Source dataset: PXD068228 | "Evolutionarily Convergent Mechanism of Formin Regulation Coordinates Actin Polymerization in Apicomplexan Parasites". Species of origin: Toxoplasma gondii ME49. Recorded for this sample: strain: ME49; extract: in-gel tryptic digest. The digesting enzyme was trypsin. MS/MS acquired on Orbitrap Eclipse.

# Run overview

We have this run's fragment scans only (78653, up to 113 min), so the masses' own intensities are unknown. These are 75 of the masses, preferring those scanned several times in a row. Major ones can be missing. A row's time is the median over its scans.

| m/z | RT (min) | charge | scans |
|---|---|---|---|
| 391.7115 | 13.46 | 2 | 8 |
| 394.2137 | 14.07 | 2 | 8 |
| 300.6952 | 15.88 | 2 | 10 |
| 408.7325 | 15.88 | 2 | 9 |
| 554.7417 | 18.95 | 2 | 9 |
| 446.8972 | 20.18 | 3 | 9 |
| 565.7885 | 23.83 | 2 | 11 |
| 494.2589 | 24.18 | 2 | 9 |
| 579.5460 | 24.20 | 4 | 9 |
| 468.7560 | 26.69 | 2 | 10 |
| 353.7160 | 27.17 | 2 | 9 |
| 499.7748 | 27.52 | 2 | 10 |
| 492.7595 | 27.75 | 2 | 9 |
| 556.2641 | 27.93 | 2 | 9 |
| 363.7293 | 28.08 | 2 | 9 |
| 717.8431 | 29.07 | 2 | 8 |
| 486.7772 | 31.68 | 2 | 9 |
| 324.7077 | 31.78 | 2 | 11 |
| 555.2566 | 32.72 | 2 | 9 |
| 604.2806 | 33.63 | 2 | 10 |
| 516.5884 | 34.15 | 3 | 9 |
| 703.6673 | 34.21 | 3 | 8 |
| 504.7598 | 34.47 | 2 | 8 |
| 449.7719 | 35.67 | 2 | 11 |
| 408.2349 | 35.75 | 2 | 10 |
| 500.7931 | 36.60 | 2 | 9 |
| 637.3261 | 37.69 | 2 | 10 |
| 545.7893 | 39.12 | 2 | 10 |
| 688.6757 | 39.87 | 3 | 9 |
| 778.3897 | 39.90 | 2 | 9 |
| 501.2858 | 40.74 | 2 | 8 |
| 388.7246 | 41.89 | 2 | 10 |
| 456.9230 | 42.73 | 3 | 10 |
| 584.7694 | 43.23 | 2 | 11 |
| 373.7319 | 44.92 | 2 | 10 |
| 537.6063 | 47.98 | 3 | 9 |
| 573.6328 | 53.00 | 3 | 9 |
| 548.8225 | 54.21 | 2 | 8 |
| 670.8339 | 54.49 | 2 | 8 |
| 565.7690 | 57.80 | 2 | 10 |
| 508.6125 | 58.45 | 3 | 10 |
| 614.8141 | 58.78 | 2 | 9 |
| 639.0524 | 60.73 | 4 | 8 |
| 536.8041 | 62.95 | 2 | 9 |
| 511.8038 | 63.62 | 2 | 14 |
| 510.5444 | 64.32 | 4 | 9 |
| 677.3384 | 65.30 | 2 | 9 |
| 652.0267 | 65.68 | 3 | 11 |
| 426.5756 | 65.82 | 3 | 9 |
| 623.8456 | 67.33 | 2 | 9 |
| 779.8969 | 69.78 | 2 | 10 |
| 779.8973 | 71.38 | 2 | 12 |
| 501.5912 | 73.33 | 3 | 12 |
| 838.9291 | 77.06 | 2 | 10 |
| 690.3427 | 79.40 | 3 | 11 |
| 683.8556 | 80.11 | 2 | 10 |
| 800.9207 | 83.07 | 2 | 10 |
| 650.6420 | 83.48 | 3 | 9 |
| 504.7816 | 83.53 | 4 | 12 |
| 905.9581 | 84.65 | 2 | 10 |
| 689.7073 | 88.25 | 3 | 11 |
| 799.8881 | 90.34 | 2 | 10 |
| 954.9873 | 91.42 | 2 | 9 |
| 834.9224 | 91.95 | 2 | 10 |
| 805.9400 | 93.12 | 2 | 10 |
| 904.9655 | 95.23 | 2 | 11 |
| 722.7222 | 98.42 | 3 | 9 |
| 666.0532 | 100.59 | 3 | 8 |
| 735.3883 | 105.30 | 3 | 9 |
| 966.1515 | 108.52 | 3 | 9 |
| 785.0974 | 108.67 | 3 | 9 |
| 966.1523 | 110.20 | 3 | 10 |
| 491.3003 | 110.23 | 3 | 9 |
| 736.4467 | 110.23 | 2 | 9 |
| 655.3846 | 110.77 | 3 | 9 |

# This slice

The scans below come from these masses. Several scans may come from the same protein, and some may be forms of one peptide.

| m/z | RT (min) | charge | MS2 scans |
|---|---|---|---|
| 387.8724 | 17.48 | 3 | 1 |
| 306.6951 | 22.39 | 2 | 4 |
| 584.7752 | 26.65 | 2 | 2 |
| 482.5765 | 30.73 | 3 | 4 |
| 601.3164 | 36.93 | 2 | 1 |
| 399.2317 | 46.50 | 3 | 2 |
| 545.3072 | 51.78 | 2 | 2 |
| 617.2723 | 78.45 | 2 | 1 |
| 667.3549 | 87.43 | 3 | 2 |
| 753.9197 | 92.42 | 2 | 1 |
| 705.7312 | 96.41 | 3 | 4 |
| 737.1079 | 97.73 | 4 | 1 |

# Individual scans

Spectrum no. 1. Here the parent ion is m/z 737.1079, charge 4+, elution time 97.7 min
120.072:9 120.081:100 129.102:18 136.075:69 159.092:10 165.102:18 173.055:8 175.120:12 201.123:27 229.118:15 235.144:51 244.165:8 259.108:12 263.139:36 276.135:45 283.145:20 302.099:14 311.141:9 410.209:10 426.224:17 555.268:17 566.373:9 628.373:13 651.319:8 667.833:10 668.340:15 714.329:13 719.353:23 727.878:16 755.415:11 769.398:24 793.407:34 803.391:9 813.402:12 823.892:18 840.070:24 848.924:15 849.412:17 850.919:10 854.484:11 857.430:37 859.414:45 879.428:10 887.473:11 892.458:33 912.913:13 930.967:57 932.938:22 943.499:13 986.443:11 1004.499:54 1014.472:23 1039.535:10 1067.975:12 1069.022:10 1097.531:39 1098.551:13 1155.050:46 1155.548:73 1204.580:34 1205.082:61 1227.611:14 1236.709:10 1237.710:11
Ion assignments:
- y1 +R, 175.120
- y3 +HN, 426.224
- y4 +E, 555.268
- y6 +TI, 769.398
- y10, 1227.611
- y12 2+ +AR, 727.878
- y13 2+ +M, 793.407
- y14 2+ +Q, 857.430
- y15 2+ +F, 930.967
- y16 2+ +F, 1004.499
- y17 2+ +E, 1069.022
- y18 2+ +G, 1097.531
- y19 2+ +D, 1155.050
- y20 2+ +V, 1204.580
- y20 3+, 803.391
- b2 +VY, 263.139
- b3 +F, 410.209
- y5-NH3, 651.319
- y14-NH3 2+, 848.924
- a2, 235.144
- int DG, 173.055
- int VT, 201.123
- int FQ, 276.135
- int YF-CO, 283.145
- int DGE, 302.099
- int YF, 311.141
- imm F, 120.081
- imm Y, 136.075
- y19 2+ isotope, 1155.548
- y20 2+ isotope, 1205.082
Leading candidate: VYFQVDGEFFQMARPDFVTIEHNR, near certain
Protein: Diacylglycerol kinase (TGME49_202460, S8GEF4)

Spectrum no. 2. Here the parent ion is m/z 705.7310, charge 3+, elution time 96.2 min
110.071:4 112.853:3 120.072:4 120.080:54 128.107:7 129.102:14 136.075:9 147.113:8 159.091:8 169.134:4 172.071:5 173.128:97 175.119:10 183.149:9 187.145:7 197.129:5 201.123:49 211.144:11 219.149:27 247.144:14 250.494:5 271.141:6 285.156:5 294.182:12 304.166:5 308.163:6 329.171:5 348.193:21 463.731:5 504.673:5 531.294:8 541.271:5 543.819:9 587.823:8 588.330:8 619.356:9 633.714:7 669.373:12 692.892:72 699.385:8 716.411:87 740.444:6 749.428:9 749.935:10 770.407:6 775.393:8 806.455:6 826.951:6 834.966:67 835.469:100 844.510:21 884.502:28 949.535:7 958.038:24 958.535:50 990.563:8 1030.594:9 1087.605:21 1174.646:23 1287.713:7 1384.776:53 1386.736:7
Ion assignments:
- y1 +R, 175.119
- y5, 619.356
- y6 +P, 716.411
- y7 +K, 844.510
- y8 +W, 1030.594
- y9 +G, 1087.605
- y10 +S, 1174.646
- y10 2+, 587.823
- y11 +L, 1287.713
- y12 +P, 1384.776
- y12 2+, 692.892
- y13 2+ +L, 749.428
- y14 2+ +N, 806.455
- y15 2+ +G, 834.966
- y16 2+ +V, 884.502
- y17 2+ +F, 958.038
- b2 +TV, 201.123
- b3 +F, 348.193
- y6-NH3, 699.385
- a2, 173.128
- int GN, 172.071
- int LP-CO, 183.149
- int LP, 211.144
- int VF-CO, 219.149
- int VF, 247.144
- int VGN, 271.141
- int GNL, 285.156
- int FVG, 304.166
- int PLSGWK, 669.373
- imm F, 120.080
- imm Y, 136.075
- imm W, 159.091
- y10 2+ isotope, 588.330
- y13 2+ isotope, 749.935
- y15 2+ isotope, 835.469
- y17 2+ isotope, 958.535
Leading candidate: TVFVGNLPLSGWKPPALYR, near certain
Protein: RNA recognition motif-containing protein (TGME49_283878, S8F857)

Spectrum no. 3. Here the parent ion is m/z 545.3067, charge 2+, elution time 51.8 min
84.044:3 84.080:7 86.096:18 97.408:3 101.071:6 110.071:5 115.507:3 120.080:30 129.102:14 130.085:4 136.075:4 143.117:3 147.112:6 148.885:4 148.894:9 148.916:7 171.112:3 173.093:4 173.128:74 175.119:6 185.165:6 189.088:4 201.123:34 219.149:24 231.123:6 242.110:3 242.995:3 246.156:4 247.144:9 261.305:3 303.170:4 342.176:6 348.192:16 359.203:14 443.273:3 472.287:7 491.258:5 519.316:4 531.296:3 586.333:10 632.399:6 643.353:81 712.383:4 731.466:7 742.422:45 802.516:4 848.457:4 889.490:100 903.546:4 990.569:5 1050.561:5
Ion assignments:
- y1 +R, 175.119
- y3 +PS, 359.203
- y4 +L, 472.287
- y5 +N, 586.333
- y6 +G, 643.353
- y7 +V, 742.422
- y8 +F, 889.490
- b2 +TV, 201.123
- b3 +F, 348.192
- y3-NH3, 342.176
- a2, 173.128
- int VF-CO, 219.149
- int VF, 247.144
- imm L/I, 86.096
- imm F, 120.080
Leading candidate: TVFVGNLPSR, near certain
Protein: RNA recognition motif-containing protein (TGME49_283878, S8F857)

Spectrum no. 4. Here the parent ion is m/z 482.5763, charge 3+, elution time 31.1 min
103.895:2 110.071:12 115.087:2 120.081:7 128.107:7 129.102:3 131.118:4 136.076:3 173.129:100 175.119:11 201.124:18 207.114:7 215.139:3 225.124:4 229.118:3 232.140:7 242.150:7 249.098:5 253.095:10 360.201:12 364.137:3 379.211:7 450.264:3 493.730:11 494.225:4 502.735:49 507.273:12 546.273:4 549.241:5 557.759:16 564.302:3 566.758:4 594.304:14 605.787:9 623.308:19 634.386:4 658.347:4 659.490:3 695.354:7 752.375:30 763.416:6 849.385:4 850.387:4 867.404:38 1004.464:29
Ion assignments:
- y1 +R, 175.119
- y2 +G, 232.140
- y3 +Q, 360.201
- y4 +F, 507.273
- y5 +S, 594.304
- y6 +T, 695.354
- y7 +G, 752.375
- y8 +D, 867.404
- y9 +H, 1004.464
- y9 2+, 502.735
- y10 2+ +Q, 566.758
- y11 2+ +L, 623.308
- b2 +SI, 201.124
- y8-H2O, 849.385
- y8-NH3, 850.387
- y9-H2O 2+, 493.730
- y9-NH3 2+, 494.225
- y10-H2O 2+, 557.759
- a2, 173.129
- int LQ, 242.150
- int HD, 253.095
- int LQH, 379.211
- imm H, 110.071
- imm F, 120.081
Leading candidate: SILQHDGTSFQGR, near certain
Protein: RNA recognition motif-containing protein (TGME49_283878, S8F857)

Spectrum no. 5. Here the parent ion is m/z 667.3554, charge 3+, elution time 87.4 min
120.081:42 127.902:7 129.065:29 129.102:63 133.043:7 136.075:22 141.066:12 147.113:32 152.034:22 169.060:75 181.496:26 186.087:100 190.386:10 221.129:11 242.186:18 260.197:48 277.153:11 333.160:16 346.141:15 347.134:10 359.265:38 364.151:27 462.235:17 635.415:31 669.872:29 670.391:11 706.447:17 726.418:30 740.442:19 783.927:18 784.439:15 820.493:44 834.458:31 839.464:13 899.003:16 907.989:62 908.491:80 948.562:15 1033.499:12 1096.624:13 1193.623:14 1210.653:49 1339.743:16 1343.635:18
Ion assignments:
- y1 +K, 147.113
- y2 +L, 260.197
- y3 +V, 359.265
- y5 +YI, 635.415
- y6 +A, 706.447
- y7 +N, 820.493
- y8 +Q, 948.562
- y10 +DF, 1210.653
- y11 2+ +K, 669.872
- y12 2+ +L, 726.418
- y13 2+ +D, 783.927
- y14 2+ +T, 834.458
- y15 2+ +F, 907.989
- b2 +GQ, 186.087
- b3 +F, 333.160
- y1-H2O, 129.102
- y2-H2O, 242.186
- y10-NH3, 1193.623
- b2-NH3, 169.060
- int YI, 277.153
- int FTD-H2O, 346.141
- int FTD, 364.151
- int NAYI, 462.235
- imm F, 120.081
- imm Y, 136.075
- y15 2+ isotope, 908.491
Leading candidate: GQFTDLKDFQNAYIVLK, near certain
Protein: RNA recognition motif-containing protein (TGME49_283878, S8F857)

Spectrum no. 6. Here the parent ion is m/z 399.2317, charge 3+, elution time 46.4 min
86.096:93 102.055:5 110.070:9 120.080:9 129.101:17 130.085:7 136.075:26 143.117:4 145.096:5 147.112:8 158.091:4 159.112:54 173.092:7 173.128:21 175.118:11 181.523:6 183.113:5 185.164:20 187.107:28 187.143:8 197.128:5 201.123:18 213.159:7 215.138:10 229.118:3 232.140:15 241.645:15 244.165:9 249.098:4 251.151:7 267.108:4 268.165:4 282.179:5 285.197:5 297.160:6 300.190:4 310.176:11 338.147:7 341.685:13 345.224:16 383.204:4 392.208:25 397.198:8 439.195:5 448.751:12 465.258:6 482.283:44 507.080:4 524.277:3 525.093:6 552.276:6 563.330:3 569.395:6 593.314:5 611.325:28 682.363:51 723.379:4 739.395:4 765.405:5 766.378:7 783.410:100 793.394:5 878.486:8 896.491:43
Ion assignments:
- y1 +R, 175.118
- y2 +G, 232.140
- y3 +L, 345.224
- y4 +H, 482.283
- y4 2+, 241.645
- y5 +E, 611.325
- y6 +A, 682.363
- y6 2+, 341.685
- y7 +T, 783.410
- y7 2+, 392.208
- y8 +L, 896.491
- y8 2+, 448.751
- b2 +IS, 201.123
- b3 +V, 300.190
- y1-NH3, 158.091
- y4-NH3, 465.258
- y5-H2O, 593.314
- y5-H2O 2+, 297.160
- y7-H2O, 765.405
- y7-NH3, 766.378
- y7-H2O 2+, 383.204
- y8-H2O, 878.486
- b2-H2O, 183.113
- b3-H2O, 282.179
- a2, 173.128
- int TA-CO, 145.096
- int SV-CO, 159.112
- int TA, 173.092
- int VL-CO, 185.164
- int SV, 187.107
- int LT-CO, 187.143
- int LT-H2O, 197.128
- int VL, 213.159
- int LT, 215.138
- int EH-H2O, 249.098
- int HL, 251.151
- int EH, 267.108
- int AEH, 338.147
- int TAEH, 439.195
- imm L/I, 86.096
- imm E, 102.055
- imm H, 110.070
Leading candidate: ISVLTAEHLGR, near certain
Protein: Diacylglycerol kinase (TGME49_202460, S8GEF4)

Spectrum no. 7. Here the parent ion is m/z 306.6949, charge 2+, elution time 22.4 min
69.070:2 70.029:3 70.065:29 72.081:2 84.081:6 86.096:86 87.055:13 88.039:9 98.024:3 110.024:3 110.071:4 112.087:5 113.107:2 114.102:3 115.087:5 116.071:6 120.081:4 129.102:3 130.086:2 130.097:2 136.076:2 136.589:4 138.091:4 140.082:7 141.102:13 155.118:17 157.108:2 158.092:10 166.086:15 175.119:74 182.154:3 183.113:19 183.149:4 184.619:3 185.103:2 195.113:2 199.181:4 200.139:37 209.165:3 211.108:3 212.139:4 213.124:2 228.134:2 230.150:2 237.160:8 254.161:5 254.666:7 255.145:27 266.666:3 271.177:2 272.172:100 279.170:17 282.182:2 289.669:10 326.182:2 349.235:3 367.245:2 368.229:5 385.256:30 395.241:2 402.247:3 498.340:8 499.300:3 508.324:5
Ion assignments: nothing assigned
Leading candidate: unidentified

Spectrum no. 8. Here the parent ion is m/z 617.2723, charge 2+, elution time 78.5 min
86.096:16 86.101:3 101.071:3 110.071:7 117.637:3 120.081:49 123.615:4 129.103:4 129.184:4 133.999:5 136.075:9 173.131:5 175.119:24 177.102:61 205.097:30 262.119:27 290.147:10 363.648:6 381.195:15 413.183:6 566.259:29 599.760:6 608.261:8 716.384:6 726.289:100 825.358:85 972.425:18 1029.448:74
Ion assignments:
- y1 +R, 175.119
- y2 +D, 290.147
- y4 +FE, 566.259
- y5 +C[Carbamidomethyl], 726.289
- y5 2+, 363.648
- y6 +V, 825.358
- y6 2+, 413.183
- y7 +F, 972.425
- y8 +G, 1029.448
- b2 +GF, 205.097
- b3 +G, 262.119
- a2, 177.102
- prec-H2O 2+, 608.261
- imm F, 120.081
Leading candidate: GFGFVC[Carbamidomethyl]FEDR, near certain
Protein: RNA recognition motif-containing protein (TGME49_283878, S8F857)

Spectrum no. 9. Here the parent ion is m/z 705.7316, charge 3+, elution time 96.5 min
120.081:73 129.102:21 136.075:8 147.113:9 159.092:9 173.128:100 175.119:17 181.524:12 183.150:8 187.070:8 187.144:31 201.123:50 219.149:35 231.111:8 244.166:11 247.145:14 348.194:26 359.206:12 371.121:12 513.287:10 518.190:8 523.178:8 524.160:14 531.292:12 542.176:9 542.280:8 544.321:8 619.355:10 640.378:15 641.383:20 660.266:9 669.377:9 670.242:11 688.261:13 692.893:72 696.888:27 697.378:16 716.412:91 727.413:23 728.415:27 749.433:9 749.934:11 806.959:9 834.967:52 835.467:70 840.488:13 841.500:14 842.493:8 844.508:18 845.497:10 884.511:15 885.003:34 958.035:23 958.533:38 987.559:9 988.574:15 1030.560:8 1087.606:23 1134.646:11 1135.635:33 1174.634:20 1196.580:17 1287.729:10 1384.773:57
The same precursor as scan 2 and at about the same time. The peaks in common include that scan's y10, y11, y12, y12 2+, y13 2+, y15 2+, y16 2+ and y17 2+.
Ion assignments:
- y1 +R, 175.119
- y5, 619.355
- y6 +P, 716.412
- y7 +K, 844.508
- y9 +GW, 1087.606
- y10 +S, 1174.634
- y11 +L, 1287.729
- y12 +P, 1384.773
- y12 2+, 692.893
- y13 2+ +L, 749.433
- y15 2+ +GN, 834.967
- y16 2+ +V, 884.511
- y17 2+ +F, 958.035
- b2 +TV, 201.123
- b3 +F, 348.194
- a2, 173.128
- int VF-CO, 219.149
- int VF, 247.145
- int PLSGWK, 669.377
- imm F, 120.081
- imm Y, 136.075
- imm W, 159.092
- y13 2+ isotope, 749.934
- y15 2+ isotope, 835.467
- y17 2+ isotope, 958.533
Leading candidate: TVFVGNLPLSGWKPPALYR, near certain
Protein: RNA recognition motif-containing protein (TGME49_283878, S8F857)

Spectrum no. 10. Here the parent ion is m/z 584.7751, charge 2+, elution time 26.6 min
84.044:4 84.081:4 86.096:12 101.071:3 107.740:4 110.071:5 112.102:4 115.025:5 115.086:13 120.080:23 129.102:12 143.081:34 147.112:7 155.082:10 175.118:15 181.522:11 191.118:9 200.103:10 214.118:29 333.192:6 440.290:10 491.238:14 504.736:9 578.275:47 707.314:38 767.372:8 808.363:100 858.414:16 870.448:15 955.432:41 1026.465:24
Ion assignments:
- y1 +R, 175.118
- y4 +GVC[Carbamidomethyl], 491.238
- y5 +S, 578.275
- y6 +E, 707.314
- y7 +T, 808.363
- y8 +F, 955.432
- y9 +A, 1026.465
- b2 +AA, 143.081
- b3 +A, 214.118
- y9-H2O 2+, 504.736
- a2, 115.086
- imm E-H2O, 84.044
- imm F, 120.080
Leading candidate: AAAFTESGVC[Carbamidomethyl]R, near certain
Protein: Diacylglycerol kinase (TGME49_202460, S8GEF4)

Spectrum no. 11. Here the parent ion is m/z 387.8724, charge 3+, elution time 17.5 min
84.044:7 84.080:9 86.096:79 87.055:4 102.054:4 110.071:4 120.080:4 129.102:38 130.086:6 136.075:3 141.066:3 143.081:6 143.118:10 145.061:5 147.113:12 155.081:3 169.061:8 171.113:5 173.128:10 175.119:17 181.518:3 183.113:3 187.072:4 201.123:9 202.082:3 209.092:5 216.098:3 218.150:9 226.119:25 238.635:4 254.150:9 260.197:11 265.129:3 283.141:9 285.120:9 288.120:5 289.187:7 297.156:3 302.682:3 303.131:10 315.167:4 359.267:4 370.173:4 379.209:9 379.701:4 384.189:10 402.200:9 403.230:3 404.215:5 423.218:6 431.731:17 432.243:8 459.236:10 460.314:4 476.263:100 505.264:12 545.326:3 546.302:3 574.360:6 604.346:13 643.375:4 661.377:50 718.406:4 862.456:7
Ion assignments:
- y1 +R, 175.119
- y3 +GF, 379.209
- y4 +P, 476.263
- y4 2+, 238.635
- y5 2+ +K, 302.682
- y6 +N, 718.406
- y8 +SG, 862.456
- y8 2+, 431.731
- b2 +EG, 187.072
- y4-NH3, 459.236
- y7-NH3 2+, 379.701
- y8-NH3 2+, 423.218
- b2-H2O, 169.061
- a1, 102.054
- int GI-CO, 143.118
- int SG, 145.061
- int PG, 155.081
- int GI, 171.113
- int IS-CO, 173.128
- int IS-H2O, 183.113
- int IS, 201.123
- int GISG, 315.167
- imm E-H2O, 84.044
- imm K-NH3, 84.080
- imm L/I, 86.096
- imm N, 87.055
- imm F, 120.080
Leading candidate: EGISGNKPGFR, near certain
Protein: Diacylglycerol kinase (TGME49_202460, S8GEF4)

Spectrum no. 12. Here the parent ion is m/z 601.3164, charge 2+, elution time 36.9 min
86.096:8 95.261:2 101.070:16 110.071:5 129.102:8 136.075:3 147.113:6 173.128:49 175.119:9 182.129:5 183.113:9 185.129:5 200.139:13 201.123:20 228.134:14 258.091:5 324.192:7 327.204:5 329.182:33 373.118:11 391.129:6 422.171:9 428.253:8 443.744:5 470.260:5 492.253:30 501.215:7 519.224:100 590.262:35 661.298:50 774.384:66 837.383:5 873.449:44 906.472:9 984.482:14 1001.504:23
Ion assignments:
- y1 +K, 147.113
- y3 +C[Carbamidomethyl]D, 422.171
- y4 +P, 519.224
- y5 +A, 590.262
- y6 +A, 661.298
- y7 +L, 774.384
- y8 +V, 873.449
- y9 +Q, 1001.504
- b2 +TV, 201.123
- b3 +Q, 329.182
- b4 +V, 428.253
- y1-H2O, 129.102
- y4-H2O, 501.215
- y9-NH3, 984.482
- y9-H2O 2+, 492.253
- b2-H2O, 183.113
- a2, 173.128
- int LA, 185.129
- int VQ-CO, 200.139
- int VQ, 228.134
- int PC[Carbamidomethyl], 258.091
- int VQV, 327.204
- int PC[Carbamidomethyl]D, 373.118
- imm L/I, 86.096
- imm Q, 101.070
Leading candidate: TVQVLAAPC[Carbamidomethyl]DK, near certain
Protein: Diacylglycerol kinase (TGME49_202460, S8GEF4)

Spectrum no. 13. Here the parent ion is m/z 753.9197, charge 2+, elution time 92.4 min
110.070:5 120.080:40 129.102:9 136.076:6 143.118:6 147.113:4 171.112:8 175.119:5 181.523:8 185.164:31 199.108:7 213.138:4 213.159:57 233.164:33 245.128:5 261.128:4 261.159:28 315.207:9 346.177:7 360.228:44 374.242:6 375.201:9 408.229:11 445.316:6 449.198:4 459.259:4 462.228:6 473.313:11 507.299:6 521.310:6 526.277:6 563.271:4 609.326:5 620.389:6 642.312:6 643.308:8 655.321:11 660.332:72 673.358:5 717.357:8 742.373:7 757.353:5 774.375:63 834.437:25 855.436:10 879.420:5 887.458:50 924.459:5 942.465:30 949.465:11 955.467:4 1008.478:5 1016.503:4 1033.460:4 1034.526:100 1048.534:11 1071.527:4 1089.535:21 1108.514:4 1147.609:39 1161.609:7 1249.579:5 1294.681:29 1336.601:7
Ion assignments:
- y1 +K, 147.113
- y2 +N, 261.159
- y4 +GG, 375.201
- y5 +S, 462.228
- y7 +PT, 660.332
- y8 +N, 774.375
- y9 +I, 887.458
- y10 +F, 1034.526
- y11 +I, 1147.609
- y12 +F, 1294.681
- b2 +VL, 213.159
- b3 +F, 360.228
- b4 +I, 473.313
- y1-H2O, 129.102
- y7-H2O, 642.312
- y7-NH3, 643.308
- y8-NH3, 757.353
- a2, 185.164
- a4, 445.316
- int LFI, 374.242
- int FIF, 408.229
- int LFIF, 521.310
- imm F, 120.080
Leading candidate: VLFIFINPTSGGNK, near certain
Protein: Diacylglycerol kinase (TGME49_202460, S8GEF4)
Likely co-fragmented peptide: TPFLVDPQLFDSK (2+, m/z 753.90): b2 199.108, b3 346.177, b4 459.259, y5 609.326, b6 673.358, y7 834.437, y8 949.465, y9 1048.534, y10 1161.609

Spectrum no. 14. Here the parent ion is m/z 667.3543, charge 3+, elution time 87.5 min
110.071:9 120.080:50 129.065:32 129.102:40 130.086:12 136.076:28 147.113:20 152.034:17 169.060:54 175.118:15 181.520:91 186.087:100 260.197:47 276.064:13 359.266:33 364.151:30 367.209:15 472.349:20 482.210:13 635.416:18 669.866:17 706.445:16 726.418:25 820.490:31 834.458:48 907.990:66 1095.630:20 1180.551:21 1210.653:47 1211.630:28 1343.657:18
The same precursor as scan 5 and at about the same time. The peaks in common include scan 5's y5, y6, y7, y10, y11 2+, y12 2+, y14 2+ and y15 2+.
Ion assignments:
- y1 +K, 147.113
- y2 +L, 260.197
- y3 +V, 359.266
- y4 +I, 472.349
- y5 +Y, 635.416
- y6 +A, 706.445
- y7 +N, 820.490
- y9 +FQ, 1095.630
- y10 +D, 1210.653
- y11 2+ +K, 669.866
- y12 2+ +L, 726.418
- y14 2+ +TD, 834.458
- y15 2+ +F, 907.990
- b2 +GQ, 186.087
- b10, 1180.551
- y1-H2O, 129.102
- y1-NH3, 130.086
- b2-NH3, 169.060
- int FTD, 364.151
- imm F, 120.080
- imm Y, 136.076
Leading candidate: GQFTDLKDFQNAYIVLK, near certain
Protein: RNA recognition motif-containing protein (TGME49_283878, S8F857)

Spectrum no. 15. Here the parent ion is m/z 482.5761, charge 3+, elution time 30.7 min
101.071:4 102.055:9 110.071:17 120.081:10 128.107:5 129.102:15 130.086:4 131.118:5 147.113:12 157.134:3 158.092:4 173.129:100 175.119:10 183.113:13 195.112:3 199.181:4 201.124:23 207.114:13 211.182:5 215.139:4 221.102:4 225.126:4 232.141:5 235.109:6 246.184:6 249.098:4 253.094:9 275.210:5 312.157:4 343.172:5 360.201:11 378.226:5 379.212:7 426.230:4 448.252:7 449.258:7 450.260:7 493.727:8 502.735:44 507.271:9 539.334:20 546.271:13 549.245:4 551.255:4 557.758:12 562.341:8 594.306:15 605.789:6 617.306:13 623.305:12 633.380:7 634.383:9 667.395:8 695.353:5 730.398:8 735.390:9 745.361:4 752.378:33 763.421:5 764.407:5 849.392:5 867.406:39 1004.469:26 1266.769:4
Same precursor as scan 4 and at about the same time. Recurring here: that scan's y4, y5, y6, y7, y8, y9, y9 2+ and y11 2+.
Ion assignments:
- y1 +R, 175.119
- y2 +G, 232.141
- y3 +Q, 360.201
- y4 +F, 507.271
- y5 +S, 594.306
- y6 +T, 695.353
- y7 +G, 752.378
- y8 +D, 867.406
- y9 +H, 1004.469
- y9 2+, 502.735
- y11 2+ +LQ, 623.305
- b2 +SI, 201.124
- y1-NH3, 158.092
- y3-NH3, 343.172
- y8-H2O, 849.392
- y9-H2O 2+, 493.727
- y10-H2O 2+, 557.758
- b2-H2O, 183.113
- a2, 173.129
- int SF-CO, 207.114
- int SF, 235.109
- int HD, 253.094
- int LQH, 379.212
- imm Q, 101.071
- imm H, 110.071
- imm F, 120.081
Leading candidate: SILQHDGTSFQGR, near certain
Protein: RNA recognition motif-containing protein (TGME49_283878, S8F857)

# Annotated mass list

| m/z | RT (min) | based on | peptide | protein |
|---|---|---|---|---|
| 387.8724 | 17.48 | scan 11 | EGISGNKPGFR | Diacylglycerol kinase (S8GEF4) |
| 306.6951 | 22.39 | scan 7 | no label | - |
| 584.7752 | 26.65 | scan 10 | AAAFTESGVC[Carbamidomethyl]R | Diacylglycerol kinase (S8GEF4) |
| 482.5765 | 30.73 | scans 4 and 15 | SILQHDGTSFQGR | RNA recognition motif-containing protein (S8F857) |
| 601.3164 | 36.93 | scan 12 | TVQVLAAPC[Carbamidomethyl]DK | Diacylglycerol kinase (S8GEF4) |
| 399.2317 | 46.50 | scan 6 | ISVLTAEHLGR | Diacylglycerol kinase (S8GEF4) |
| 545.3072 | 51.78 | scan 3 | TVFVGNLPSR | RNA recognition motif-containing protein (S8F857) |
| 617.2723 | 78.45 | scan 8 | GFGFVC[Carbamidomethyl]FEDR | RNA recognition motif-containing protein (S8F857) |
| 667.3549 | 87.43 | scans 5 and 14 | GQFTDLKDFQNAYIVLK | RNA recognition motif-containing protein (S8F857) |
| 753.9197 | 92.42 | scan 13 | VLFIFINPTSGGNK | Diacylglycerol kinase (S8GEF4) |
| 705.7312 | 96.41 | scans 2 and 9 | TVFVGNLPLSGWKPPALYR | RNA recognition motif-containing protein (S8F857) |
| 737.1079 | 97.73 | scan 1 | VYFQVDGEFFQMARPDFVTIEHNR | Diacylglycerol kinase (S8GEF4) |

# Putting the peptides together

- Scans 1, 6, 10, 11, 12 and 13: 6 peptides of Diacylglycerol kinase (TGME49_202460, S8GEF4). These scans cover residues 104-114, 201-225, 243-253 and 641-675 of its 679 residues.
- Scans 2, 3, 4, 5, 8, 9, 14 and 15: 5 peptides of RNA recognition motif-containing protein (TGME49_283878, S8F857). These scans cover residues 421-439, 473-489, 496-508, 531-540 and 572-581 of its 666 residues.